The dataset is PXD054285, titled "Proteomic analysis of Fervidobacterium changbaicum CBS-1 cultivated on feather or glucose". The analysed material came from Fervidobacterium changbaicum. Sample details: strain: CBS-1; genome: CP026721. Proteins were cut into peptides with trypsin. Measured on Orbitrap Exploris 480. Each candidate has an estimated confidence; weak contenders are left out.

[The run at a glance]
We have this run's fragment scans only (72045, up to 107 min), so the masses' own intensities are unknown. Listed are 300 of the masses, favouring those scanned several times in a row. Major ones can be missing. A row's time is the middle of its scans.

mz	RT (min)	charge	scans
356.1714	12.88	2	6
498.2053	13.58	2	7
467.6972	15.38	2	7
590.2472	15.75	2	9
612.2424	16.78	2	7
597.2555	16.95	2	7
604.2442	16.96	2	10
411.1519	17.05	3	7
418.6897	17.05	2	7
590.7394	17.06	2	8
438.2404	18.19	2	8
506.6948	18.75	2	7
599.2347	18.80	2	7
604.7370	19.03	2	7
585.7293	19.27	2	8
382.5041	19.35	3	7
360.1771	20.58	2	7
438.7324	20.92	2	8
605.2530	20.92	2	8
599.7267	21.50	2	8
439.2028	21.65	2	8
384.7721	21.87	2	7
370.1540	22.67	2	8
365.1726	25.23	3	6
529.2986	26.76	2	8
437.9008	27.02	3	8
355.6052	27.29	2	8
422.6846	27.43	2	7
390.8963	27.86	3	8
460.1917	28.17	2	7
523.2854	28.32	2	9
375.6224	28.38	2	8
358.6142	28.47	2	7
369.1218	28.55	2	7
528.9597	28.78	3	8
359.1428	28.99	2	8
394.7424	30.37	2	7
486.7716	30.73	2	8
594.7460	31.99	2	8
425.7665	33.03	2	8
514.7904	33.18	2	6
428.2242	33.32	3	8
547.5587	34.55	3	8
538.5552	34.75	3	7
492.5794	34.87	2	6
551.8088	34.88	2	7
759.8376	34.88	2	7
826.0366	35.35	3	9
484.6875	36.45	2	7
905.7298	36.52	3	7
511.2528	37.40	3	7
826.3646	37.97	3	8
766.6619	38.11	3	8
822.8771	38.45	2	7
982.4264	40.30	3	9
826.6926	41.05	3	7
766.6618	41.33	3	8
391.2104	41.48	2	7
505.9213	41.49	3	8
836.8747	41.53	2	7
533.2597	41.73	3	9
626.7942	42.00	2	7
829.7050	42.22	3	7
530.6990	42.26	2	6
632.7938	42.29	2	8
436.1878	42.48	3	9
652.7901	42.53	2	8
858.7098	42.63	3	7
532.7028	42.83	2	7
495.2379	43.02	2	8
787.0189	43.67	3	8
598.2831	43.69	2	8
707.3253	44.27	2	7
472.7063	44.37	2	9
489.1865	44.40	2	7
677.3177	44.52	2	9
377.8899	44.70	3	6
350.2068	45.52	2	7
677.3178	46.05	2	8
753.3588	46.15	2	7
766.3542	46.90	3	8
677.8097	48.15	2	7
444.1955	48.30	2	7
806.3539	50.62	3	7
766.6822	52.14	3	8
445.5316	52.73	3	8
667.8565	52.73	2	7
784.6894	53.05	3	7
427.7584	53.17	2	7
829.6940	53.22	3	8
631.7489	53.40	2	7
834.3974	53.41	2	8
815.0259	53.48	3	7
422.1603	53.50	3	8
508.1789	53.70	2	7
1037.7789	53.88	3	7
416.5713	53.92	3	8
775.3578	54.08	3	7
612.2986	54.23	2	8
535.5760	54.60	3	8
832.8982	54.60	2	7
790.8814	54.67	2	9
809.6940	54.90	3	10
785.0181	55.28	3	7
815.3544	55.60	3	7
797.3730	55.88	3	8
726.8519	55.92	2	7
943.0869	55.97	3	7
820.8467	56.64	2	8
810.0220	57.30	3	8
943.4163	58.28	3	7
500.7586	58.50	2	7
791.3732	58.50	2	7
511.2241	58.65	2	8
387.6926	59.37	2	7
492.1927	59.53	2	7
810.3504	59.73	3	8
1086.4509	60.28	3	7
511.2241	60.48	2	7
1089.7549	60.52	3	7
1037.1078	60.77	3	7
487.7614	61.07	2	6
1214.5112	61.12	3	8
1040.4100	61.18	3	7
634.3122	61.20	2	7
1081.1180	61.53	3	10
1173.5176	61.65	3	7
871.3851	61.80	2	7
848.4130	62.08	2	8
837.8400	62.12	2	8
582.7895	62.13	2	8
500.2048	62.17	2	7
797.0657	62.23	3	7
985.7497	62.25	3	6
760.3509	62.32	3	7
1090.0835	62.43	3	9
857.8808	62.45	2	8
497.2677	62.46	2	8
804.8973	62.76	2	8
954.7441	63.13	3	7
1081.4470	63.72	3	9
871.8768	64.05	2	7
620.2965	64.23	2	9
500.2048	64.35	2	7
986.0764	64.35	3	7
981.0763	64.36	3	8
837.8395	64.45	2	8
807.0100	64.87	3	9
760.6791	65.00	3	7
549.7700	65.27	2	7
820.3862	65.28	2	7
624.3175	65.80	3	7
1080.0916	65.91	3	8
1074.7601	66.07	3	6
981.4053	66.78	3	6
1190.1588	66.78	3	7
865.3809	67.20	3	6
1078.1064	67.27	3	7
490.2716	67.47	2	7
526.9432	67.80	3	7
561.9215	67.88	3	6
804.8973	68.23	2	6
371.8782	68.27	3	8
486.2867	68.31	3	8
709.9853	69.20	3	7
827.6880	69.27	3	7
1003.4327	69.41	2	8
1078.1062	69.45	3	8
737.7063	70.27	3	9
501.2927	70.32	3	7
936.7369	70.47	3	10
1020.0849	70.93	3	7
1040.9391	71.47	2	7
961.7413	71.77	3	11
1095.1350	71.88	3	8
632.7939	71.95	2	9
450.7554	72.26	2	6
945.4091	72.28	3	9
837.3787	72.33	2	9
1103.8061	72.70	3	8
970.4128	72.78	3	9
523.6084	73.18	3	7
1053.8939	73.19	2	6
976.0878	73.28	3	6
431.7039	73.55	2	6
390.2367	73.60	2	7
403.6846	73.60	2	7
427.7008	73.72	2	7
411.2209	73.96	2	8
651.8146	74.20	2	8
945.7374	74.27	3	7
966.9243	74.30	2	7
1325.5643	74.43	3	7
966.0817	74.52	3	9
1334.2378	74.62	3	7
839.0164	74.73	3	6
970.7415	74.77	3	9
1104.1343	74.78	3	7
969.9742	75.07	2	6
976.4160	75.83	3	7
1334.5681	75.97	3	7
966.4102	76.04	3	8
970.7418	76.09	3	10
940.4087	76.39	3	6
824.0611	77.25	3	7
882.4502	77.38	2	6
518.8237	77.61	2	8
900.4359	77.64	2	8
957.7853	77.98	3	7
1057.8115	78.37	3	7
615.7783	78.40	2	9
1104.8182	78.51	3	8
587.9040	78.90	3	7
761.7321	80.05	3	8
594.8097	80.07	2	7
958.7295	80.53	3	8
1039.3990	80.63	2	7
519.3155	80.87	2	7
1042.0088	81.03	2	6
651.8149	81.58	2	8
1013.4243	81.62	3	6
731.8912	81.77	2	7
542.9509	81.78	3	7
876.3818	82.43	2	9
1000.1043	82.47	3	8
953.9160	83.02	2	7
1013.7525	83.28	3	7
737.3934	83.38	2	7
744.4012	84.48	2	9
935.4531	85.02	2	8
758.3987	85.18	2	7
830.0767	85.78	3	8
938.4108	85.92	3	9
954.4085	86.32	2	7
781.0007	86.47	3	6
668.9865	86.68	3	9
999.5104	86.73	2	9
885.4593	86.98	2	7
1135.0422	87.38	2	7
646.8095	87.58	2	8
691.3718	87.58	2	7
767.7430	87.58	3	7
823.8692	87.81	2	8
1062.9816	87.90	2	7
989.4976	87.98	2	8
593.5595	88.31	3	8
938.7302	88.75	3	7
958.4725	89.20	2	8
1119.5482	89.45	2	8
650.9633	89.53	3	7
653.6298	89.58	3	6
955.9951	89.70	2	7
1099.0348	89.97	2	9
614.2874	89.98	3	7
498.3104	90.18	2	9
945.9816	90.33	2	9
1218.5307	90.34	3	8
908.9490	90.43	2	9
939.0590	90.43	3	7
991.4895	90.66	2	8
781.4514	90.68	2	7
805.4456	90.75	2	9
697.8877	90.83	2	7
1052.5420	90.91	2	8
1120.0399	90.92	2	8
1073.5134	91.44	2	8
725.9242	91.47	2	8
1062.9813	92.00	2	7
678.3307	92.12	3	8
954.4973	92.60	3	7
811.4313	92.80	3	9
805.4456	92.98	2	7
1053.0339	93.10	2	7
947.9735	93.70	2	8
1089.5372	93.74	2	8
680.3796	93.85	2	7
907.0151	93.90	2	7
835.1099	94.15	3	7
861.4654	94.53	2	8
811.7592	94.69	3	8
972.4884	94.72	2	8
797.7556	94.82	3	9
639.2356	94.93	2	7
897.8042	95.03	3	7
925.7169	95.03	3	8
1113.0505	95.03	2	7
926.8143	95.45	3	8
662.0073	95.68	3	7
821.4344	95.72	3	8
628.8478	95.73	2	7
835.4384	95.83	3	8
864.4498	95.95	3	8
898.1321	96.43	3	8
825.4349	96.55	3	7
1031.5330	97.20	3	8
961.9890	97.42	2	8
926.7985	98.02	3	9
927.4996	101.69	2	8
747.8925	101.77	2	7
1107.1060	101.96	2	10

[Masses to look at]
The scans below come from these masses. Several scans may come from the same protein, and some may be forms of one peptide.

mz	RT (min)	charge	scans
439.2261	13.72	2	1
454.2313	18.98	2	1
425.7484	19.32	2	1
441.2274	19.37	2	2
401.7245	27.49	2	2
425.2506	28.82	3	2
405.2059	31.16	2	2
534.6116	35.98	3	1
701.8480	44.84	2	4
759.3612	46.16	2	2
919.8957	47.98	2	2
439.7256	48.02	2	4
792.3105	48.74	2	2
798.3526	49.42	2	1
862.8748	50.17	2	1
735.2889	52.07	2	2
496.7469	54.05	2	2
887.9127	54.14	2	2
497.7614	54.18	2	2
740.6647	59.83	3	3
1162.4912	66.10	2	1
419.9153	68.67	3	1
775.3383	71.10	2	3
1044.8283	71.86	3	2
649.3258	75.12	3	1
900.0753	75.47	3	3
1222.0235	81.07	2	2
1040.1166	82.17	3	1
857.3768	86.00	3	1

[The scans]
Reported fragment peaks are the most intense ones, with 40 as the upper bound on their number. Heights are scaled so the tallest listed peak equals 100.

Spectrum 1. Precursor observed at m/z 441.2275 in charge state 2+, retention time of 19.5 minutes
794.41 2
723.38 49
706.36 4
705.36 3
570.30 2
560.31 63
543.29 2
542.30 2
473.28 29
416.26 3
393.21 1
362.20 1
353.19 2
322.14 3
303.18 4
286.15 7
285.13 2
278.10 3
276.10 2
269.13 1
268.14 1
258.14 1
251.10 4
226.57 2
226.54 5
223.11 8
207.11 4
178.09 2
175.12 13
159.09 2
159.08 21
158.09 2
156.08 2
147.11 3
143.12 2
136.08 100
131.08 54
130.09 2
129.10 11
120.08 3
Possible sequences:
1) SAYSGIQR | confident, 99%
Source protein: DUF5110 domain-containing protein (CBS1_06645, A0ABX5QSD9)
Fragment ions: 131.08 a2+, 136.08 Y immonium, 158.09 y1-NH3+, 159.08 b2+, 175.12 y1+, 223.11 internal YS-CO, 251.10 internal YS, 258.14 internal SGI, 286.15 y2-NH3+, 303.18 y2+, 322.14 b3+, 353.19 y6-H2O++, 416.26 y3+, 473.28 y4+, 542.30 y5-H2O+, 560.31 y5+, 705.36 y6-H2O+, 706.36 y6-NH3+, 723.38 y6+, 794.41 y7+

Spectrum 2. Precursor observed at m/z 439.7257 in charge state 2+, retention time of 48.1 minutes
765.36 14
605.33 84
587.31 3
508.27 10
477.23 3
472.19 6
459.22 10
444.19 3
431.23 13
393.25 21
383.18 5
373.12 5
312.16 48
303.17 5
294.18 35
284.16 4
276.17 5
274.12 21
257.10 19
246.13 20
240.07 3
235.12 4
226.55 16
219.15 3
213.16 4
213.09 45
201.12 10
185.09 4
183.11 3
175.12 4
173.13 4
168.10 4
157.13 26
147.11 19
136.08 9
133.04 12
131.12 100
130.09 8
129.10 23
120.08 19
Possible sequences:
1) LC[+57.0215]PDVFK | confident, 99%
Source protein: Ferredoxin (CBS1_07995, A0ABX5QT23)
Fragment ions: 120.08 F immonium, 129.10 y1-H2O+, 130.09 y1-NH3+, 133.04 C(cam) immonium, 147.11 y1+, 185.09 internal PD-CO, 213.09 internal PD, 246.13 a2+, 274.12 b2+, 276.17 y2-H2O+, 294.18 y2+, 303.17 y5++, 312.16 internal PDV, 373.12 internal C[+57.0215]PD, 383.18 y6++, 393.25 y3+, 459.22 internal PDVF, 472.19 internal C[+57.0215]PDV, 508.27 y4+, 587.31 y5-H2O+, 605.33 y5+, 765.36 y6+

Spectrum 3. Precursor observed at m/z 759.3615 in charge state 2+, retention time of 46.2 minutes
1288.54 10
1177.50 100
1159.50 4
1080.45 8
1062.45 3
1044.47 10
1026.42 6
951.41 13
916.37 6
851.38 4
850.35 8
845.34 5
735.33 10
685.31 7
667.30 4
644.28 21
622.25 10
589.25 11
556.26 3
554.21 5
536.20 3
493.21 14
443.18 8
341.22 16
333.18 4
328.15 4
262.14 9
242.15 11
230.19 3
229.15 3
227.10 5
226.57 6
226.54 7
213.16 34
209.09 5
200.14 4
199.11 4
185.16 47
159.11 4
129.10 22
Possible sequences:
1) VLQPETDLEC[+57.0215]AKD | confident, 99%
Source protein: Ferredoxin (CBS1_07995, A0ABX5QT23)
Fragment ions: 185.16 a2+, 199.11 internal PE-CO, 200.14 internal AK, 209.09 internal PE-H2O, 213.16 b2+, 227.10 internal PE, 242.15 internal LQ, 262.14 y2+, 328.15 internal PET, 333.18 y3+, 341.22 b3+, 443.18 internal PETD, 493.21 y4+, 556.26 internal PETDL, 589.25 y10++, 622.25 y5+, 644.28 y11-H2O++, 685.31 internal PETDLE, 735.33 y6+, 850.35 y7+, 951.41 y8+, 1080.45 y9+, 1159.50 y10-H2O+, 1177.50 y10+, 1288.54 y11-NH3+

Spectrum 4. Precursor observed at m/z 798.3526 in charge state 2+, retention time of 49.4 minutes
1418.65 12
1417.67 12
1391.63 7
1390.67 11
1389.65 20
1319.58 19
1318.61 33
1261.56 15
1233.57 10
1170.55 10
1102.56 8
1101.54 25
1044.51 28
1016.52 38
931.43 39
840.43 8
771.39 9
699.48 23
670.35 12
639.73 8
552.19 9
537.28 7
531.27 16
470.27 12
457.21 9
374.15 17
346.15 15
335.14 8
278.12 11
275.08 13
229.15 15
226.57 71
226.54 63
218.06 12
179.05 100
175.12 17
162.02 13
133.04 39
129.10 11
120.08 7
Possible sequences:
1) VRVDEATC[+57.0215]IGC[+57.0215]GVC[+57.0215] | confident, 99%
Source protein: Ferredoxin (CBS1_07995, A0ABX5QT23)
Fragment ions: 133.04 C(cam) immonium, 179.05 y1+, 275.08 internal GC[+57.0215]G, 278.12 y2+, 335.14 y3+, 374.15 internal GC[+57.0215]GV, 457.21 b8-H2O++, 470.27 b4+, 552.19 y5+, 670.35 b6+, 771.39 b7+, 931.43 b8+, 1016.52 a9+, 1044.51 b9+, 1101.54 b10+, 1233.57 a11+, 1261.56 b11+, 1318.61 b12+, 1417.67 b13+

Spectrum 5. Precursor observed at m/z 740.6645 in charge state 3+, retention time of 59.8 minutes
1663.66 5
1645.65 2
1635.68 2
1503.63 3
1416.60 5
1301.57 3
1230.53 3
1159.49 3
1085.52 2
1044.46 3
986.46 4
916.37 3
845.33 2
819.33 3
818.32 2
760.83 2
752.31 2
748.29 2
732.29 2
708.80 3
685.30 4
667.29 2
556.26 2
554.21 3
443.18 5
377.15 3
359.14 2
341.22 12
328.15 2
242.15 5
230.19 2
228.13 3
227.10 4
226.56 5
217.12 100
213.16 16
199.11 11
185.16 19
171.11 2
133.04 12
Possible sequences:
1) VLQPETDLEC[+57.0215]AKDAADSC[+57.0215]PT | tentative, 60%
Source protein: Ferredoxin (CBS1_07995, A0ABX5QT23), if the peptide is right
Fragment ions: 133.04 C(cam) immonium, 185.16 a2+, 199.11 y2-H2O+, 213.16 b2+, 217.12 y2+, 227.10 internal PE, 242.15 internal LQ, 328.15 internal PET, 341.22 b3+, 359.14 y3-H2O+, 377.15 y3+, 443.18 internal PETD, 556.26 internal PETDL, 685.30 internal PETDLE, 818.32 y15-H2O++, 1635.68 y15-H2O+

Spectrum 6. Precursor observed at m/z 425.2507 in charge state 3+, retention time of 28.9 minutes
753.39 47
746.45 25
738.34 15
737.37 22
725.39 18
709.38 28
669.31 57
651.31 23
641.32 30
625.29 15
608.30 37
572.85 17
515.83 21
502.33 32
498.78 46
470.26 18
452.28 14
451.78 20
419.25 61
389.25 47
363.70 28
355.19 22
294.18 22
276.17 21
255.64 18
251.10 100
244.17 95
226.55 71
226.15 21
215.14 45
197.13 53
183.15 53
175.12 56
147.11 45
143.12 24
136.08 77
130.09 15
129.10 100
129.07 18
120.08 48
Possible sequences:
1) ENKRPFLLTR | confident, 99%
Source protein: DUF5110 domain-containing protein (CBS1_06645, A0ABX5QSD9)
Fragment ions: 120.08 F immonium, 175.12 y1+, 255.64 b4-H2O++, 276.17 y2+, 389.25 y3+, 419.25 parent-H2O+++, 451.78 y7++, 502.33 y4+, 515.83 y8++, 572.85 y9++, 746.45 y6+

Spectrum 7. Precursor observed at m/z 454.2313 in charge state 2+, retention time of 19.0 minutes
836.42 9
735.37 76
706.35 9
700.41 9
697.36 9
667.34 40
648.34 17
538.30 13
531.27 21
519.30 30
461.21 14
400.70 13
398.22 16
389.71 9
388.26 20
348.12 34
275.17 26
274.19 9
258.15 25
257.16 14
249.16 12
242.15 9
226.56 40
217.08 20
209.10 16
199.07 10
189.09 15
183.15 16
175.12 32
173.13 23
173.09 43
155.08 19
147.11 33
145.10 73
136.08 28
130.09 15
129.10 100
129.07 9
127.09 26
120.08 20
Possible sequences:
1) ATSEMLQK | confident, 99%
Source protein: DUF5110 domain-containing protein (CBS1_06645, A0ABX5QSD9)
Fragment ions: 129.10 y1-H2O+, 130.09 y1-NH3+, 145.10 a2+, 147.11 y1+, 155.08 b2-H2O+, 173.09 b2+, 257.16 y2-H2O+, 258.15 y2-NH3+, 275.17 y2+, 348.12 internal SEM, 388.26 y3+, 461.21 internal SEML, 519.30 y4+, 648.34 y5+, 735.37 y6+, 836.42 y7+

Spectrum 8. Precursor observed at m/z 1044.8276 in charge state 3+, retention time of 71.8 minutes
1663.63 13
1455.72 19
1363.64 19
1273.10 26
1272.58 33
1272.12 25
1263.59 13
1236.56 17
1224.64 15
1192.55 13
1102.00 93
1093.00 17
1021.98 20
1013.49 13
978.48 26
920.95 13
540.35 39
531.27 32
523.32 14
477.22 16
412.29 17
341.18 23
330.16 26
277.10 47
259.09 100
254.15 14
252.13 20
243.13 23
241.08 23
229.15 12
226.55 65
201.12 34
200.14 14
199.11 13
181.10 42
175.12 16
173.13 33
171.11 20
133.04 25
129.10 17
Possible sequences:
1) AKVLQPETDLEC[+57.0215]AKDAADSC[+57.0215]PTAAISIEE | fairly confident, 90%
Source protein: Ferredoxin (CBS1_07995, A0ABX5QT23)
Fragment ions: 133.04 C(cam) immonium, 171.11 internal PT-CO, 173.13 internal IS-CO, 181.10 internal PT-H2O, 199.11 internal PT, 200.14 b2+, 201.12 internal IS, 243.13 internal LE, 259.09 y2-H2O+, 277.10 y2+, 330.16 internal TDL, 341.18 internal PTAA, 412.29 b4+, 477.22 y4+, 523.32 b5-NH3+, 540.35 b5+, 920.95 b17++, 978.48 b18++, 1013.49 b19-NH3++, 1021.98 b19++, 1093.00 b20-H2O++, 1102.00 b20++, 1192.55 b22-NH3++, 1224.64 b11+, 1236.56 b23++, 1263.59 b24-NH3++, 1272.12 b24++, 1363.64 b26-NH3++, 1455.72 b13+

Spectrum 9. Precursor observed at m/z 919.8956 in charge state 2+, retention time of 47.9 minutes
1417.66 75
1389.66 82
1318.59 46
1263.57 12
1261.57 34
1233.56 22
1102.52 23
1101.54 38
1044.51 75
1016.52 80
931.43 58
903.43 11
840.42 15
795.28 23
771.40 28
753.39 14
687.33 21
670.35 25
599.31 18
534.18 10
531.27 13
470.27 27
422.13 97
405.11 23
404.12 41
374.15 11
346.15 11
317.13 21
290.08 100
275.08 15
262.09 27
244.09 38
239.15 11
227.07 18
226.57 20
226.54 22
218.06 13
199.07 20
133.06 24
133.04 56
Compared with scan 4, the neutral mass is about 243.09 Da heavier. Recurring here: scan 4's b6+, b7+, b8+, b9+, b10+, b11+, b12+ and b13+. Shifted by that mass: that scan's y1+ to 422.13 (y3+ here), y5+ to 795.28 (y7+ here).
Possible sequences:
1) VRVDEATC[+57.0215]IGC[+57.0215]GVC[+57.0215]EN | confident, 99%
Source protein: Ferredoxin (CBS1_07995, A0ABX5QT23)
Fragment ions: 133.04 C(cam) immonium, 133.06 y1+, 218.06 internal GC[+57.0215], 239.15 b2-NH3+, 244.09 y2-H2O+, 262.09 internal TC[+57.0215], 275.08 internal GC[+57.0215]G, 290.08 internal C[+57.0215]E, 317.13 internal C[+57.0215]GV, 374.15 internal GC[+57.0215]GV, 404.12 y3-H2O+, 405.11 y3-NH3+, 422.13 y3+, 470.27 b4+, 599.31 b5+, 670.35 b6+, 753.39 b7-H2O+, 771.40 b7+, 795.28 y7+, 903.43 a8+, 931.43 b8+, 1016.52 a9+, 1044.51 b9+, 1101.54 b10+, 1261.57 b11+, 1318.59 b12+, 1389.66 a13+, 1417.66 b13+

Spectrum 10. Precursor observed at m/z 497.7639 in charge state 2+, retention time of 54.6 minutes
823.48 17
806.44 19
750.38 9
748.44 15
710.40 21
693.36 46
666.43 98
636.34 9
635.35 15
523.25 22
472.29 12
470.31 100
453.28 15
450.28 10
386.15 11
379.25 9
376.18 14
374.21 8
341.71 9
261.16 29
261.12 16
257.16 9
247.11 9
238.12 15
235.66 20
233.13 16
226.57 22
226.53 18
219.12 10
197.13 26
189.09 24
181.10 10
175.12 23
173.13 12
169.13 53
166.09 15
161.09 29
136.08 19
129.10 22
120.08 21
Possible sequences:
1) TSIGIFDNK | confident, 99%
Source protein: DUF5110 domain-containing protein (CBS1_06645, A0ABX5QSD9)
Fragment ions: 120.08 F immonium, 129.10 y1-H2O+, 161.09 a2+, 189.09 b2+, 261.16 y2+, 376.18 y3+, 523.25 y4+, 636.34 y5+, 693.36 y6+, 806.44 y7+
Another precursor seems to contribute: KHLAPYLPVPVVR [z=3] - 175.12 y1+, 379.25 b3+, 450.28 b4+, 470.31 y4+, 666.43 y6+, 710.40 b6+, 823.48 b7+

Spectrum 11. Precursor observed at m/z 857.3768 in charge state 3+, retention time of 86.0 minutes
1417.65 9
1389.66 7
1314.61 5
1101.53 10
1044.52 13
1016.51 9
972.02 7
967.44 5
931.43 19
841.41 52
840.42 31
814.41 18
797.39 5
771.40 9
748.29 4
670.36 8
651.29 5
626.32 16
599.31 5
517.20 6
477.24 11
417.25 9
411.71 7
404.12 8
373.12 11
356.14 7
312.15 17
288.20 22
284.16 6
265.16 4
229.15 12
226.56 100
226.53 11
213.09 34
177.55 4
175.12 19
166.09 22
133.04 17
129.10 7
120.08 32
Relative to scan 9, this peptide measures about 731.33 Da heavier. Recurring here: that scan's b5+, b6+, b7+, b8+, b9+, b10+ and b13+.
Possible sequences:
1) VRVDEATC[+57.0215]IGC[+57.0215]GVC[+57.0215]ENLC[+57.0215]PDVF | confident, 99%
Source protein: Ferredoxin (CBS1_07995, A0ABX5QT23)
Fragment ions: 120.08 b2-NH3++, 133.04 C(cam) immonium, 166.09 y1+, 265.16 y2+, 312.15 internal PDV, 373.12 internal C[+57.0215]PD, 477.24 y4+, 599.31 b5+, 651.29 b12-NH3++, 670.36 b6+, 771.40 b7+, 931.43 b8+, 967.44 b17++, 1044.52 b9+, 1101.53 b10+, 1389.66 a13+, 1417.65 b13+

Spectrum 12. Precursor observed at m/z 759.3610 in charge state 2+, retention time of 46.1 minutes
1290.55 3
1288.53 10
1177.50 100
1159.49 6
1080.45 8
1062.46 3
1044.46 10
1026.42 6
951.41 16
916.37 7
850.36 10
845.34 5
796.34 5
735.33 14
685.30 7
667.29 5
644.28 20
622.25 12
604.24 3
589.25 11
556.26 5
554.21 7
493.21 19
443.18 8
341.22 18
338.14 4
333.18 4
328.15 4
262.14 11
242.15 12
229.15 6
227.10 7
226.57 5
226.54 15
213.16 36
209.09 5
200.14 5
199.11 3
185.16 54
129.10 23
The same precursor as scan 3 and at about the same time. The peaks in common include that scan's y4+, y5+, y6+, y7+, y8+, y9+, y10+ and y10++.
Possible sequences:
1) VLQPETDLEC[+57.0215]AKD | confident, 99%
Source protein: Ferredoxin (CBS1_07995, A0ABX5QT23)
Fragment ions: 185.16 a2+, 199.11 internal PE-CO, 200.14 internal AK, 209.09 internal PE-H2O, 213.16 b2+, 227.10 internal PE, 242.15 internal LQ, 262.14 y2+, 328.15 internal PET, 333.18 y3+, 341.22 b3+, 443.18 internal PETD, 493.21 y4+, 556.26 internal PETDL, 589.25 y10++, 604.24 y5-H2O+, 622.25 y5+, 644.28 y11-H2O++, 685.30 internal PETDLE, 735.33 y6+, 850.36 y7+, 951.41 y8+, 1080.45 y9+, 1159.49 y10-H2O+, 1177.50 y10+, 1288.53 y11-NH3+

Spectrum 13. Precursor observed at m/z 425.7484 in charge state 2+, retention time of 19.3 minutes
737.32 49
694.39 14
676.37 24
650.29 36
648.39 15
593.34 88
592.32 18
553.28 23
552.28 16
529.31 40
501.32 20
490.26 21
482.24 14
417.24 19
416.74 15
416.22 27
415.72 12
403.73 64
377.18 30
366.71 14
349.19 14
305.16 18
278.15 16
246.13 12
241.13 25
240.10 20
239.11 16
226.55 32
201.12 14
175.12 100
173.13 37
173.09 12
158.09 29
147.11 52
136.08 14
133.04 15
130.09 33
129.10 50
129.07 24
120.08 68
Possible sequences:
1) TRGTIFR | fairly confident, 95%
Fragment ions: 120.08 F immonium, 158.09 y1-NH3+, 175.12 y1+, 241.13 b2-NH3+, 305.16 y2-NH3+, 366.71 y6-NH3++, 416.22 b4+, 416.74 parent-H2O++, 417.24 parent-NH3++, 501.32 a5+, 529.31 b5+, 593.34 y5+, 676.37 b6+

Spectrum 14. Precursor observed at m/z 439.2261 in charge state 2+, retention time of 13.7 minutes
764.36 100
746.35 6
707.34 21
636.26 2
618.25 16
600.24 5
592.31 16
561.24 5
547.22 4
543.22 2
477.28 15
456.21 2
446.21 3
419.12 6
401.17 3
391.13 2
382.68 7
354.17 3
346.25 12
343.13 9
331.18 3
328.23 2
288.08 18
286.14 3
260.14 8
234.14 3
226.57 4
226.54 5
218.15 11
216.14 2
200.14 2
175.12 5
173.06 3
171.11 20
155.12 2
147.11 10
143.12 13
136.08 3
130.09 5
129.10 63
Possible sequences:
1) LGDDMKAK | confident, 99%
Source protein: Ferredoxin (CBS1_07995, A0ABX5QT23)
Fragment ions: 129.10 y1-H2O+, 130.09 y1-NH3+, 143.12 a2+, 147.11 y1+, 171.11 b2+, 173.06 internal GD, 200.14 y2-H2O+, 218.15 y2+, 260.14 internal MK, 286.14 b3+, 288.08 internal GDD, 328.23 y3-H2O+, 331.18 internal MKA, 346.25 y3+, 354.17 y6++, 382.68 y7++, 401.17 b4+, 419.12 internal GDDM, 446.21 internal DMKA, 477.28 y4+, 592.31 y5+, 707.34 y6+, 746.35 y7-H2O+, 764.36 y7+

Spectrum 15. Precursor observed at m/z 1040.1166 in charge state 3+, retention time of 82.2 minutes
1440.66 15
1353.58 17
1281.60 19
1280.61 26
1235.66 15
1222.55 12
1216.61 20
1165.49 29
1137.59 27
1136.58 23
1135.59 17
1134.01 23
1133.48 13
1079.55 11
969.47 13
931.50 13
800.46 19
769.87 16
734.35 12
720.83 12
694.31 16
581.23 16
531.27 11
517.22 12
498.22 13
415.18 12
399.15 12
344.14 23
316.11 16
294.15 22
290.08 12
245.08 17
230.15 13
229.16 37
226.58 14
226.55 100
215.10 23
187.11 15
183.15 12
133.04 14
Possible sequences:
1) VDEATC[+57.0215]IGC[+57.0215]GVC[+57.0215]ENLC[+57.0215]PDVFKLGDDM[+15.9949]K | fairly confident, 90%
Source protein: Ferredoxin (CBS1_07995, A0ABX5QT23)
Fragment ions: 133.04 C(cam) immonium, 187.11 a2+, 215.10 b2+, 294.15 y2+, 316.11 internal DEA, 344.14 b3+, 415.18 b4+, 498.22 b5-H2O+, 581.23 y5+, 694.31 y6+, 720.83 y12++, 969.47 y8+, 1165.49 y20++, 1280.61 y11+, 1440.66 y12+

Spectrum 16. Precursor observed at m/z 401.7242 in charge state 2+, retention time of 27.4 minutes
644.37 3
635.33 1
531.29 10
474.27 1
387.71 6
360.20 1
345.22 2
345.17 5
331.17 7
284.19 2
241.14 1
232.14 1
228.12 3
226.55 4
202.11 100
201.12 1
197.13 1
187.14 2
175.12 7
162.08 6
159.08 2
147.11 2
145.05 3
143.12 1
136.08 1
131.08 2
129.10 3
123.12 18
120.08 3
Possible sequences:
1) GTIGEIGR | fairly confident, 90%
Source protein: DUF5110 domain-containing protein (CBS1_06645, A0ABX5QSD9)
Fragment ions: 131.08 a2+, 159.08 b2+, 175.12 y1+, 232.14 y2+, 345.22 y3+, 474.27 y4+, 531.29 y5+, 644.37 y6+

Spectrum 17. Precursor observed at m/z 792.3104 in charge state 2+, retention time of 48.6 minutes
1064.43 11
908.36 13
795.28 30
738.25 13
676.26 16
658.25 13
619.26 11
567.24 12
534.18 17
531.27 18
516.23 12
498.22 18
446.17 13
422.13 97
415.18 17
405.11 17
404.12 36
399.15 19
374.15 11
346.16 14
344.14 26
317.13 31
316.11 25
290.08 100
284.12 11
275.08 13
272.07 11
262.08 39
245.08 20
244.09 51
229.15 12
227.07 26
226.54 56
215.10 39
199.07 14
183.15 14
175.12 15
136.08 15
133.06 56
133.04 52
Relative to scan 9, the neutral mass is about 255.17 Da lighter. Recurring here: scan 9's y1+, y3+ and y7+. Moved by the same mass: that scan's b4+ to 215.10 (b2+ here), b5+ to 344.14 (b3+ here), b6+ to 415.18 (b4+ here), b7+ to 516.23 (b5+ here), b8+ to 676.26 (b6+ here).
Possible sequences:
1) VDEATC[+57.0215]IGC[+57.0215]GVC[+57.0215]EN | confident, 99%
Source protein: Ferredoxin (CBS1_07995, A0ABX5QT23)
Fragment ions: 133.04 C(cam) immonium, 133.06 y1+, 215.10 b2+, 244.09 y2-H2O+, 245.08 y2-NH3+, 275.08 internal GC[+57.0215]G, 290.08 internal C[+57.0215]E, 316.11 internal DEA, 317.13 internal C[+57.0215]GV, 344.14 b3+, 374.15 internal GC[+57.0215]GV, 404.12 y3-H2O+, 405.11 y3-NH3+, 415.18 b4+, 422.13 y3+, 446.17 internal GVC[+57.0215]E, 498.22 b5-H2O+, 516.23 b5+, 658.25 b6-H2O+, 676.26 b6+, 738.25 y6+, 795.28 y7+, 908.36 y8+

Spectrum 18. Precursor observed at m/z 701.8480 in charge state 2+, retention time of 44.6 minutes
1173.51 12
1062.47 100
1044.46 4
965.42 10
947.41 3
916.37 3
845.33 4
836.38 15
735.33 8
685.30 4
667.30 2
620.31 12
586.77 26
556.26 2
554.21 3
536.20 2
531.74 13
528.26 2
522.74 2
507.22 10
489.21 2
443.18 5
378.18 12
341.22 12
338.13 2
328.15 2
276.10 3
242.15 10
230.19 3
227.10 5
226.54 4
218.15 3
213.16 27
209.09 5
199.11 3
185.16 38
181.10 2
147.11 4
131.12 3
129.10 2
Relative to scan 12, this peptide measures about 115.03 Da lighter. The peaks in common include scan 12's b2+ and b3+. Shifted by that mass: that scan's y2+ to 147.11 (y1+ here), y3+ to 218.15 (y2+ here), y4+ to 378.18 (y3+ here), y5+ to 507.22 (y4+ here), y6+ to 620.31 (y5+ here).
Possible sequences:
1) VLQPETDLEC[+57.0215]AK | confident, 99%
Source protein: Ferredoxin (CBS1_07995, A0ABX5QT23)
Fragment ions: 129.10 y1-H2O+, 147.11 y1+, 185.16 a2+, 199.11 internal PE-CO, 209.09 internal PE-H2O, 213.16 b2+, 218.15 y2+, 227.10 internal PE, 242.15 internal LQ, 328.15 internal PET, 341.22 b3+, 378.18 y3+, 443.18 internal PETD, 489.21 y4-H2O+, 507.22 y4+, 522.74 y9-H2O++, 531.74 y9++, 556.26 internal PETDL, 586.77 y10-H2O++, 620.31 y5+, 685.30 internal PETDLE, 735.33 y6+, 836.38 y7+, 947.41 y8-H2O+, 965.42 y8+, 1044.46 y9-H2O+, 1062.47 y9+, 1173.51 y10-NH3+

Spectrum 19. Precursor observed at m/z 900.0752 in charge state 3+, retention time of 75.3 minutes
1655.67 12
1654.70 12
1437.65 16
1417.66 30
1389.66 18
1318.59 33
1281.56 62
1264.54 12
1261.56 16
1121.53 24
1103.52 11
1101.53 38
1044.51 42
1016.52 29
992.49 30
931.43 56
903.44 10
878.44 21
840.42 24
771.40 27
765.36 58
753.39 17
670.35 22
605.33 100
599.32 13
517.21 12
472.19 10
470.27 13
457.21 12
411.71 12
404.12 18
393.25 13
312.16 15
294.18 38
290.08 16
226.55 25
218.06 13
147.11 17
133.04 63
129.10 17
Compared with scan 11, this peptide measures about 128.10 Da heavier. The peaks in common include scan 11's b5+, b6+, b7+, b8+, b9+, b10+ and b13+. Shifted by that mass: that scan's y1+ to 294.18 (y2+ here), y2+ to 393.25 (y3+ here), y4+ to 605.33 (y5+ here).
Possible sequences:
1) VRVDEATC[+57.0215]IGC[+57.0215]GVC[+57.0215]ENLC[+57.0215]PDVFK | confident, 99%
Source protein: Ferredoxin (CBS1_07995, A0ABX5QT23)
Fragment ions: 129.10 y1-H2O+, 133.04 C(cam) immonium, 147.11 y1+, 218.06 internal GC[+57.0215], 290.08 internal C[+57.0215]E, 294.18 y2+, 312.16 internal PDV, 393.25 y3+, 404.12 internal C[+57.0215]EN, 457.21 b8-H2O++, 470.27 b4+, 472.19 internal C[+57.0215]PDV, 517.21 internal C[+57.0215]ENL, 599.32 b5+, 605.33 y5+, 670.35 b6+, 753.39 b7-H2O+, 765.36 y6+, 771.40 b7+, 878.44 y7+, 903.44 a8+, 931.43 b8+, 992.49 y8+, 1016.52 a9+, 1044.51 b9+, 1101.53 b10+, 1103.52 y9-H2O+, 1121.53 y9+, 1261.56 b11+, 1264.54 y10-NH3+, 1281.56 y10+, 1318.59 b12+, 1389.66 a13+, 1417.66 b13+, 1437.65 y12+, 1654.70 y14+

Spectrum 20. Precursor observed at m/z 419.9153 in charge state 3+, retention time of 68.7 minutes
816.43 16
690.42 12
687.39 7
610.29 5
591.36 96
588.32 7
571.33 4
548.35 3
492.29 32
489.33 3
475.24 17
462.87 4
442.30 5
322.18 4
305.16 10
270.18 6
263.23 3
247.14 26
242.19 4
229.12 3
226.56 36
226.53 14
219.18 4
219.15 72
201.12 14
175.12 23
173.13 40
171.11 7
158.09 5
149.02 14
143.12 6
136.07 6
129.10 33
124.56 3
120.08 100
Possible sequences:
1) SILKEVINWR | confident, 99%
Source protein: DUF5110 domain-containing protein (CBS1_06645, A0ABX5QSD9)
Fragment ions: 158.09 y1-NH3+, 173.13 a2+, 175.12 y1+, 201.12 b2+, 442.30 b4+, 475.24 y3+, 588.32 y4+, 687.39 y5+, 816.43 y6+

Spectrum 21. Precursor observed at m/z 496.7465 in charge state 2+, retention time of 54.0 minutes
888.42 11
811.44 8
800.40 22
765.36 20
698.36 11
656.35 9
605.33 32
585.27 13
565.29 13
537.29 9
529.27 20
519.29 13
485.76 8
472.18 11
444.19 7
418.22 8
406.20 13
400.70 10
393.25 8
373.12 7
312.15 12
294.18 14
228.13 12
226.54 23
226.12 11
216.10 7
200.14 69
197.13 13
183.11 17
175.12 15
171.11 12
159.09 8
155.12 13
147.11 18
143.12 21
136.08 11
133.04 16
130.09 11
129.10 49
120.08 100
Against scan 2, this peptide measures about 114.04 Da heavier. The peaks in common include scan 2's y1+, y2+, y3+, y5+ and y6+.
Possible sequences:
1) NLC[+57.0215]PDVFK | confident, 99%
Source protein: Ferredoxin (CBS1_07995, A0ABX5QT23)
Fragment ions: 120.08 F immonium, 129.10 y1-H2O+, 130.09 y1-NH3+, 133.04 C(cam) immonium, 147.11 y1+, 200.14 a2+, 228.13 b2+, 294.18 y2+, 312.15 internal PDV, 373.12 internal C[+57.0215]PD, 393.25 y3+, 472.18 internal C[+57.0215]PDV, 605.33 y5+, 765.36 y6+

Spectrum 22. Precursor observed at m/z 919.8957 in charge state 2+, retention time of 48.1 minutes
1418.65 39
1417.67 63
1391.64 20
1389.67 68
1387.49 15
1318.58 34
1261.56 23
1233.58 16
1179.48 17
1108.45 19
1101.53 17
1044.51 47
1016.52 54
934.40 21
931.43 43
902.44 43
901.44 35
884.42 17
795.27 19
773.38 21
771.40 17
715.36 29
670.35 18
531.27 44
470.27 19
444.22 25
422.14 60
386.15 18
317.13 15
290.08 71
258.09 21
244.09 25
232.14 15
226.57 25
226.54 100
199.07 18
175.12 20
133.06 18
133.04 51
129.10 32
Same precursor as scan 9 and at about the same time. Shared peaks include scan 9's b9+, b10+, b11+, b12+, b13+, y1+, y3+ and y7+.
Possible sequences:
1) VRVDEATC[+57.0215]IGC[+57.0215]GVC[+57.0215]EN | confident, 99%
Source protein: Ferredoxin (CBS1_07995, A0ABX5QT23)
Fragment ions: 133.04 C(cam) immonium, 133.06 y1+, 244.09 y2-H2O+, 317.13 internal C[+57.0215]GV, 422.14 y3+, 470.27 b4+, 670.35 b6+, 771.40 b7+, 795.27 y7+, 931.43 b8+, 1016.52 a9+, 1044.51 b9+, 1101.53 b10+, 1261.56 b11+, 1318.58 b12+, 1389.67 a13+, 1417.67 b13+

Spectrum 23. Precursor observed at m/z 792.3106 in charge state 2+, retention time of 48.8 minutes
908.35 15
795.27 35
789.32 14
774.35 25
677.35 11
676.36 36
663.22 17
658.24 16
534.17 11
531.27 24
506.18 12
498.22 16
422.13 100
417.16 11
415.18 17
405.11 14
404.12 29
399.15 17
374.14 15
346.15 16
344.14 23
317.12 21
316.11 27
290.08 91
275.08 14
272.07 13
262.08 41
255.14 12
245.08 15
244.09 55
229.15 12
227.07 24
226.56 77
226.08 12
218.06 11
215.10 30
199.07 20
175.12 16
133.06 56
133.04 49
The same precursor as scan 17 and at about the same time. Recurring here: scan 17's b2+, b3+, b4+, y1+, y3+, y7+ and y8+.
Possible sequences:
1) VDEATC[+57.0215]IGC[+57.0215]GVC[+57.0215]EN | confident, 99%
Source protein: Ferredoxin (CBS1_07995, A0ABX5QT23)
Fragment ions: 133.04 C(cam) immonium, 133.06 y1+, 215.10 b2+, 244.09 y2-H2O+, 245.08 y2-NH3+, 275.08 internal GC[+57.0215]G, 316.11 internal DEA, 317.12 internal C[+57.0215]GV, 344.14 b3+, 374.14 internal GC[+57.0215]GV, 404.12 y3-H2O+, 405.11 y3-NH3+, 415.18 b4+, 417.16 internal DEAT, 422.13 y3+, 498.22 b5-H2O+, 658.24 b6-H2O+, 795.27 y7+, 908.35 y8+

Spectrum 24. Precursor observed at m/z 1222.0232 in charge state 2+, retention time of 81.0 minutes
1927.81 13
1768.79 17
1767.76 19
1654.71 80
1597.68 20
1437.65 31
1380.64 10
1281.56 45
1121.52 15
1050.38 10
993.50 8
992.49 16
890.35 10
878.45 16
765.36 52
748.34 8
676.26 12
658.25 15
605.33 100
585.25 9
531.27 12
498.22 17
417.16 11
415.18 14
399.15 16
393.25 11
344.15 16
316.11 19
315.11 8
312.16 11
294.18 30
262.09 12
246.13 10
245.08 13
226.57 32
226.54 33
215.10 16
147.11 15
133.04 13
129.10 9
Compared with scan 19, the neutral mass is about 255.17 Da lighter. The peaks in common include that scan's y5+, y6+, y7+, y8+, y9+, y10+, y12+ and y14+. Shifted by that mass: that scan's b4+ to 215.10 (b2+ here), b5+ to 344.15 (b3+ here), b6+ to 415.18 (b4+ here), b8+ to 676.26 (b6+ here).
Possible sequences:
1) VDEATC[+57.0215]IGC[+57.0215]GVC[+57.0215]ENLC[+57.0215]PDVFK | confident, 99%
Source protein: Ferredoxin (CBS1_07995, A0ABX5QT23)
Fragment ions: 129.10 y1-H2O+, 133.04 C(cam) immonium, 147.11 y1+, 215.10 b2+, 245.08 internal DE, 262.09 internal TC[+57.0215], 294.18 y2+, 312.16 internal PDV, 316.11 internal DEA, 344.15 b3+, 393.25 y3+, 415.18 b4+, 417.16 internal DEAT, 498.22 b5-H2O+, 605.33 y5+, 658.25 b6-H2O+, 676.26 b6+, 748.34 y6-NH3+, 765.36 y6+, 878.45 y7+, 992.49 y8+, 1121.52 y9+, 1281.56 y10+, 1380.64 y11+, 1437.65 y12+, 1597.68 y13+, 1654.71 y14+, 1767.76 y15+, 1927.81 y16+

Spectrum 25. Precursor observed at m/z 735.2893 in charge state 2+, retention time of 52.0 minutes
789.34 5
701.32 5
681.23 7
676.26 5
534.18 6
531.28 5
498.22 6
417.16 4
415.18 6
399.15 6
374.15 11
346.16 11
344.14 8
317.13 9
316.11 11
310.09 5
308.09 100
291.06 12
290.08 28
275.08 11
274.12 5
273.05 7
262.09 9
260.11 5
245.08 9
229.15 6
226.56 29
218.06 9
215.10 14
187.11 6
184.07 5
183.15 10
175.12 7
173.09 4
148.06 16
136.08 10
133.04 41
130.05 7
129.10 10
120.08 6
Compared with scan 17, the neutral mass is about 114.04 Da lighter. Shared peaks include scan 17's b2+, b3+, b4+ and b6+. Shifted by that mass: that scan's y3+ to 308.09 (y2+ here), y7+ to 681.23 (y6+ here).
Possible sequences:
1) VDEATC[+57.0215]IGC[+57.0215]GVC[+57.0215]E | confident, 99%
Source protein: Ferredoxin (CBS1_07995, A0ABX5QT23)
Fragment ions: 130.05 y1-H2O+, 133.04 C(cam) immonium, 148.06 y1+, 173.09 internal AT, 187.11 a2+, 215.10 b2+, 218.06 internal GC[+57.0215], 245.08 internal DE, 260.11 internal VC[+57.0215], 262.09 internal TC[+57.0215], 274.12 internal C[+57.0215]I, 275.08 internal GC[+57.0215]G, 290.08 y2-H2O+, 308.09 y2+, 316.11 internal DEA, 317.13 internal C[+57.0215]GV, 344.14 b3+, 374.15 internal GC[+57.0215]GV, 415.18 b4+, 417.16 internal DEAT, 498.22 b5-H2O+, 676.26 b6+, 681.23 y6+, 789.34 b7+

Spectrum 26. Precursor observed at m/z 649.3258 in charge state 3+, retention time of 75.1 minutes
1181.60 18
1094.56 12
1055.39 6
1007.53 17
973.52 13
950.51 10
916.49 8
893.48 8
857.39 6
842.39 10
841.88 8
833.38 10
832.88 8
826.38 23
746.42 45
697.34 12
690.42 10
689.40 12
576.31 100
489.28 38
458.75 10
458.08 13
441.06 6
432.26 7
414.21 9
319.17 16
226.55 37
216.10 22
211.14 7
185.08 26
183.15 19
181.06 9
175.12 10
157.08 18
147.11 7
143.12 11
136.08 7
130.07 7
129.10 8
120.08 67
Possible sequences:
1) RQEPWEFGPETESILK | fairly confident, 90%
Source protein: DUF5110 domain-containing protein (CBS1_06645, A0ABX5QSD9)
Fragment ions: 120.08 F immonium, 129.10 y1-H2O+, 147.11 y1+, 414.21 b3+, 458.75 y8++, 697.34 b5+, 826.38 b6+, 916.49 y8+, 973.52 y9+

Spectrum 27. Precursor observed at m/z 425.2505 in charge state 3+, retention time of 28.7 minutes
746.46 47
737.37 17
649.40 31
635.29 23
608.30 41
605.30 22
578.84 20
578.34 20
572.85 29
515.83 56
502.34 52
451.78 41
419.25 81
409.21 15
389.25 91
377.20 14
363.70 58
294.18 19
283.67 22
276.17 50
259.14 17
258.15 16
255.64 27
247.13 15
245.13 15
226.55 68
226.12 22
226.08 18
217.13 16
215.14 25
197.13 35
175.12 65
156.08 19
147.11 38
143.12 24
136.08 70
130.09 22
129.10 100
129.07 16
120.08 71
Same precursor as scan 6 and at about the same time. The peaks in common include scan 6's y1+, y2+, y3+, y4+, y6+, y7++, y8++ and y9++.
Possible sequences:
1) ENKRPFLLTR | confident, 99%
Source protein: DUF5110 domain-containing protein (CBS1_06645, A0ABX5QSD9)
Fragment ions: 120.08 F immonium, 175.12 y1+, 197.13 internal LT-H2O, 215.14 internal LT, 217.13 internal PF-CO, 226.08 b2-H2O+, 245.13 internal PF, 255.64 b4-H2O++, 259.14 y2-NH3+, 276.17 y2+, 389.25 y3+, 419.25 parent-H2O+++, 451.78 y7++, 502.34 y4+, 515.83 y8++, 572.85 y9++, 649.40 y5+, 746.46 y6+

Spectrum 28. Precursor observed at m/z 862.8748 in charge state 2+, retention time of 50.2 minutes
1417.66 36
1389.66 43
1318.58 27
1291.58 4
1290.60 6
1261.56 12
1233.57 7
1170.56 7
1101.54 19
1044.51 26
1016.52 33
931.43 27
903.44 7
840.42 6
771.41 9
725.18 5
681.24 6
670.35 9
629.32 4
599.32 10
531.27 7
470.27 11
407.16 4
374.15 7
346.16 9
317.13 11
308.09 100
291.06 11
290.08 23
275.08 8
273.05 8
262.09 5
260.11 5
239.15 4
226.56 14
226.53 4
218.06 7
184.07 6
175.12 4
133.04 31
Compared with scan 9, this peptide measures about 114.04 Da lighter. Shared peaks include that scan's b6+, b7+, b8+, b9+, b10+, b11+, b12+ and b13+. Moved by the same mass: scan 9's y3+ to 308.09 (y2+ here), y7+ to 681.24 (y6+ here).
Possible sequences:
1) VRVDEATC[+57.0215]IGC[+57.0215]GVC[+57.0215]E | confident, 99%
Source protein: Ferredoxin (CBS1_07995, A0ABX5QT23)
Fragment ions: 133.04 C(cam) immonium, 218.06 internal GC[+57.0215], 239.15 b2-NH3+, 260.11 internal VC[+57.0215], 262.09 internal TC[+57.0215], 275.08 internal GC[+57.0215]G, 290.08 y2-H2O+, 308.09 y2+, 317.13 internal C[+57.0215]GV, 374.15 internal GC[+57.0215]GV, 407.16 y3+, 470.27 b4+, 599.32 b5+, 670.35 b6+, 681.24 y6+, 771.41 b7+, 903.44 a8+, 931.43 b8+, 1016.52 a9+, 1044.51 b9+, 1101.54 b10+, 1233.57 a11+, 1261.56 b11+, 1290.60 a12+, 1318.58 b12+, 1389.66 a13+, 1417.66 b13+

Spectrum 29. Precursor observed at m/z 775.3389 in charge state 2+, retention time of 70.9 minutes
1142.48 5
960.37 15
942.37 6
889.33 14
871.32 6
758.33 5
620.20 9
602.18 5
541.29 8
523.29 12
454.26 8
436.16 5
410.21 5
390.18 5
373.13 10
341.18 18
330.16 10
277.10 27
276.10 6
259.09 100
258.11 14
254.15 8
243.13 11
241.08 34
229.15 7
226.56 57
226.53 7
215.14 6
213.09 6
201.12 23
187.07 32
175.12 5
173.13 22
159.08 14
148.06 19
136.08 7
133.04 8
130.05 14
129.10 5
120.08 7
Possible sequences:
1) DAADSC[+57.0215]PTAAISIEE | confident, 99%
Source protein: Ferredoxin (CBS1_07995, A0ABX5QT23)
Fragment ions: 130.05 y1-H2O+, 133.04 C(cam) immonium, 148.06 y1+, 159.08 a2+, 173.13 internal IS-CO, 187.07 b2+, 201.12 internal IS, 215.14 internal IE-CO, 243.13 internal IE, 258.11 b3+, 259.09 y2-H2O+, 277.10 y2+, 330.16 internal SIE, 341.18 internal PTAA, 373.13 b4+, 390.18 y3+, 454.26 internal PTAAI, 541.29 internal PTAAIS, 602.18 b6-H2O+, 620.20 b6+, 871.32 b9-H2O+, 889.33 b9+, 942.37 b10-H2O+, 960.37 b10+, 1142.48 b12-H2O+

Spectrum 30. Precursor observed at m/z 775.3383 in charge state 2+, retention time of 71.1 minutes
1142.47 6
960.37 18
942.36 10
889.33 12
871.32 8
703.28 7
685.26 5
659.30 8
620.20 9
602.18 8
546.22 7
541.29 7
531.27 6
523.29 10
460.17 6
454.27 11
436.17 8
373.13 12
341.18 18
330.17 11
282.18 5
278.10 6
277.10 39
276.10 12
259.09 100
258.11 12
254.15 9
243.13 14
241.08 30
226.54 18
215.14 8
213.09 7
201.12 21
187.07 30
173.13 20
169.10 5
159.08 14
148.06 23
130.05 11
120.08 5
The same precursor as scan 29 and at about the same time. The peaks in common include that scan's b2+, b3+, b4+, b6+, b9+, b10+, y1+ and y2+.
Possible sequences:
1) DAADSC[+57.0215]PTAAISIEE | confident, 99%
Source protein: Ferredoxin (CBS1_07995, A0ABX5QT23)
Fragment ions: 130.05 y1-H2O+, 148.06 y1+, 159.08 a2+, 173.13 internal IS-CO, 187.07 b2+, 201.12 internal IS, 215.14 internal IE-CO, 243.13 internal IE, 258.11 b3+, 259.09 y2-H2O+, 277.10 y2+, 330.17 internal SIE, 341.18 internal PTAA, 373.13 b4+, 454.27 internal PTAAI, 460.17 b5+, 602.18 b6-H2O+, 620.20 b6+, 871.32 b9-H2O+, 889.33 b9+, 942.36 b10-H2O+, 960.37 b10+, 1142.47 b12-H2O+

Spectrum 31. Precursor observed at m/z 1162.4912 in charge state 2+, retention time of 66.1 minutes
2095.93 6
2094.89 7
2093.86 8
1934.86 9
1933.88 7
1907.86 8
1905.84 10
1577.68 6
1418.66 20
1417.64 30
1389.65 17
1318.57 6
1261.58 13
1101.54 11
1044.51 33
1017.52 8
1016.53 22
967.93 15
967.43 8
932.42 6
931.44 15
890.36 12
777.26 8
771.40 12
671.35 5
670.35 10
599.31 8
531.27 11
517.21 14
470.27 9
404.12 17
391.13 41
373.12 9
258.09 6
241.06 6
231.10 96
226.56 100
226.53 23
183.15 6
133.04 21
Relative to scan 11, this peptide measures about 246.14 Da lighter. Recurring here: that scan's b5+, b6+, b7+, b8+, b9+, b10+, b13+ and b17++. Moved by the same mass: scan 11's y4+ to 231.10 (y2+ here).
Possible sequences:
1) VRVDEATC[+57.0215]IGC[+57.0215]GVC[+57.0215]ENLC[+57.0215]PD | confident, 99%
Source protein: Ferredoxin (CBS1_07995, A0ABX5QT23)
Fragment ions: 133.04 C(cam) immonium, 231.10 y2+, 258.09 internal C[+57.0215]P, 373.12 y3-H2O+, 391.13 y3+, 404.12 internal C[+57.0215]EN, 470.27 b4+, 517.21 internal C[+57.0215]ENL, 599.31 b5+, 670.35 b6+, 771.40 b7+, 931.44 b8+, 967.43 b17++, 967.93 b17++ iso1, 1044.51 b9+, 1101.54 b10+, 1261.58 b11+, 1318.57 b12+, 1389.65 a13+, 1417.64 b13+, 1577.68 b14+, 1933.88 b17+, 2093.86 b18+

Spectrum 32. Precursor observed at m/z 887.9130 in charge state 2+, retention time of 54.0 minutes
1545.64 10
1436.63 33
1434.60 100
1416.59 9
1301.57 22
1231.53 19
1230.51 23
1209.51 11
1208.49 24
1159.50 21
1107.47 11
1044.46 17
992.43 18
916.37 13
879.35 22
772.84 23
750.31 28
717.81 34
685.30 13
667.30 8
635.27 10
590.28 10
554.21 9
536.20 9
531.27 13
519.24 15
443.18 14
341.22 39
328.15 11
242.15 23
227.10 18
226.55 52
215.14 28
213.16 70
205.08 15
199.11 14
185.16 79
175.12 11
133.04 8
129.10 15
Against scan 3, this peptide measures about 257.10 Da heavier. Recurring here: scan 3's b2+ and b3+. Shifted by that mass: that scan's y2+ to 519.24 (y5+ here), y3+ to 590.28 (y6+ here), y4+ to 750.31 (y7+ here), y5+ to 879.35 (y8+ here), y6+ to 992.43 (y9+ here).
Possible sequences:
1) VLQPETDLEC[+57.0215]AKDAAD | confident, 99%
Source protein: Ferredoxin (CBS1_07995, A0ABX5QT23)
Fragment ions: 133.04 C(cam) immonium, 185.16 a2+, 199.11 internal PE-CO, 205.08 y2+, 213.16 b2+, 227.10 internal PE, 242.15 internal LQ, 328.15 internal PET, 341.22 b3+, 443.18 internal PETD, 519.24 y5+, 590.28 y6+, 685.30 internal PETDLE, 717.81 y13++, 750.31 y7+, 772.84 y14-H2O++, 879.35 y8+, 992.43 y9+, 1107.47 y10+, 1416.59 y13-H2O+, 1434.60 y13+, 1545.64 y14-NH3+

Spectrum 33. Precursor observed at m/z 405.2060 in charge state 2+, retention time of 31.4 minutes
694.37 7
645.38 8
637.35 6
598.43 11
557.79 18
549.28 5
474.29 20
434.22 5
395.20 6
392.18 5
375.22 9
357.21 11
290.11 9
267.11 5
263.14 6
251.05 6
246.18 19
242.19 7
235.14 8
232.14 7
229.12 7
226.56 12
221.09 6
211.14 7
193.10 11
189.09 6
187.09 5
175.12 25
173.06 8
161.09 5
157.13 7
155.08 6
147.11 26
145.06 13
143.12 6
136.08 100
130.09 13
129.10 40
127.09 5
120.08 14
Possible sequences:
1) DGYVEVK | confident, 98%
Source protein: DUF5110 domain-containing protein (CBS1_06645, A0ABX5QSD9)
Fragment ions: 129.10 y1-H2O+, 130.09 y1-NH3+, 136.08 Y immonium, 145.06 a2+, 147.11 y1+, 173.06 b2+, 193.10 internal GY-CO, 221.09 internal GY, 229.12 internal VE, 235.14 internal YV-CO, 246.18 y2+, 263.14 internal YV, 357.21 y3-H2O+, 375.22 y3+, 392.18 internal YVE, 474.29 y4+, 637.35 y5+, 694.37 y6+

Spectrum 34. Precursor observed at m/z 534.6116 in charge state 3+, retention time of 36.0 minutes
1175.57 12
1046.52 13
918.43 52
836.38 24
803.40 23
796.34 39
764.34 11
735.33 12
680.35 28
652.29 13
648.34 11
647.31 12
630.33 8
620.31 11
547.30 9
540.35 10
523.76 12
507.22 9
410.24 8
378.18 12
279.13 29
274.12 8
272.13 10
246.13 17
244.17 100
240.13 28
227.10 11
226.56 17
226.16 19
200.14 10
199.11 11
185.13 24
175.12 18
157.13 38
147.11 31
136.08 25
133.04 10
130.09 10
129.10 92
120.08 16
Against scan 18, the neutral mass is about 199.13 Da heavier. The peaks in common include scan 18's y1+, y3+, y4+, y5+, y6+ and y7+. Moved by the same mass: scan 18's b3+ to 540.35 (b5+ here).
Possible sequences:
1) AKVLQPETDLEC[+57.0215]AK | confident, 99%
Source protein: Ferredoxin (CBS1_07995, A0ABX5QT23)
Fragment ions: 129.10 y1-H2O+, 130.09 y1-NH3+, 133.04 C(cam) immonium, 147.11 y1+, 200.14 b2+, 378.18 y3+, 507.22 y4+, 540.35 b5+, 620.31 y5+, 735.33 y6+, 836.38 y7+

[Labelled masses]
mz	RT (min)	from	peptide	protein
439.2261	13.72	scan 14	LGDDMKAK	Ferredoxin (A0ABX5QT23)
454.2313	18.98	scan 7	ATSEMLQK	DUF5110 domain-containing protein (A0ABX5QSD9)
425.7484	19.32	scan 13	TRGTIFR	-
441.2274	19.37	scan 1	SAYSGIQR	DUF5110 domain-containing protein (A0ABX5QSD9)
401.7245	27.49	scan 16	GTIGEIGR	DUF5110 domain-containing protein (A0ABX5QSD9)
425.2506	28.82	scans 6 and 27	ENKRPFLLTR	DUF5110 domain-containing protein (A0ABX5QSD9)
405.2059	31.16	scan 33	DGYVEVK	DUF5110 domain-containing protein (A0ABX5QSD9)
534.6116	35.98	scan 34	AKVLQPETDLEC[+57.0215]AK	Ferredoxin (A0ABX5QT23)
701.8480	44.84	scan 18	VLQPETDLEC[+57.0215]AK	Ferredoxin (A0ABX5QT23)
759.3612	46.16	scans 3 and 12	VLQPETDLEC[+57.0215]AKD	Ferredoxin (A0ABX5QT23)
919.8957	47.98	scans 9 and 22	VRVDEATC[+57.0215]IGC[+57.0215]GVC[+57.0215]EN	Ferredoxin (A0ABX5QT23)
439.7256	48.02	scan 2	LC[+57.0215]PDVFK	Ferredoxin (A0ABX5QT23)
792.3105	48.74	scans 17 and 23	VDEATC[+57.0215]IGC[+57.0215]GVC[+57.0215]EN	Ferredoxin (A0ABX5QT23)
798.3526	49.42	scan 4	VRVDEATC[+57.0215]IGC[+57.0215]GVC[+57.0215]	Ferredoxin (A0ABX5QT23)
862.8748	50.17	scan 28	VRVDEATC[+57.0215]IGC[+57.0215]GVC[+57.0215]E	Ferredoxin (A0ABX5QT23)
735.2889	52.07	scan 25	VDEATC[+57.0215]IGC[+57.0215]GVC[+57.0215]E	Ferredoxin (A0ABX5QT23)
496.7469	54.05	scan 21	NLC[+57.0215]PDVFK	Ferredoxin (A0ABX5QT23)
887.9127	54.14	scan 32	VLQPETDLEC[+57.0215]AKDAAD	Ferredoxin (A0ABX5QT23)
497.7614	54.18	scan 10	TSIGIFDNK	DUF5110 domain-containing protein (A0ABX5QSD9)
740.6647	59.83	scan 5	VLQPETDLEC[+57.0215]AKDAADSC[+57.0215]PT (uncertain)	Ferredoxin (A0ABX5QT23), if the peptide is right
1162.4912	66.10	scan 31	VRVDEATC[+57.0215]IGC[+57.0215]GVC[+57.0215]ENLC[+57.0215]PD	Ferredoxin (A0ABX5QT23)
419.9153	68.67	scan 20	SILKEVINWR	DUF5110 domain-containing protein (A0ABX5QSD9)
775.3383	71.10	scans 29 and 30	DAADSC[+57.0215]PTAAISIEE	Ferredoxin (A0ABX5QT23)
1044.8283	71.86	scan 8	AKVLQPETDLEC[+57.0215]AKDAADSC[+57.0215]PTAAISIEE	Ferredoxin (A0ABX5QT23)
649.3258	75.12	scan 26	RQEPWEFGPETESILK	DUF5110 domain-containing protein (A0ABX5QSD9)
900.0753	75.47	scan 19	VRVDEATC[+57.0215]IGC[+57.0215]GVC[+57.0215]ENLC[+57.0215]PDVFK	Ferredoxin (A0ABX5QT23)
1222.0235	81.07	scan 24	VDEATC[+57.0215]IGC[+57.0215]GVC[+57.0215]ENLC[+57.0215]PDVFK	Ferredoxin (A0ABX5QT23)
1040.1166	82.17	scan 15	VDEATC[+57.0215]IGC[+57.0215]GVC[+57.0215]ENLC[+57.0215]PDVFKLGDDM[+15.9949]K	Ferredoxin (A0ABX5QT23)
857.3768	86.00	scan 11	VRVDEATC[+57.0215]IGC[+57.0215]GVC[+57.0215]ENLC[+57.0215]PDVF	Ferredoxin (A0ABX5QT23)

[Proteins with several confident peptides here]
- Scans 1, 6, 7, 10, 16, 20, 26, 27 and 33: 8 peptides of DUF5110 domain-containing protein (CBS1_06645, A0ABX5QSD9). These scans cover residues 360-367, 396-421, 494-515, 582-590 and 674-680 of its 722 residues.
- Scans 2, 3, 4, 8, 9, 11, 12, 14, 15, 17, 18, 19, 21, 22, 23, 24, 25, 28, 29, 30, 31, 32 and 34: 19 peptides of Ferredoxin (CBS1_07995, A0ABX5QT23). These scans cover residues 3-60 of its 60 residues. Scan 5 may belong here too.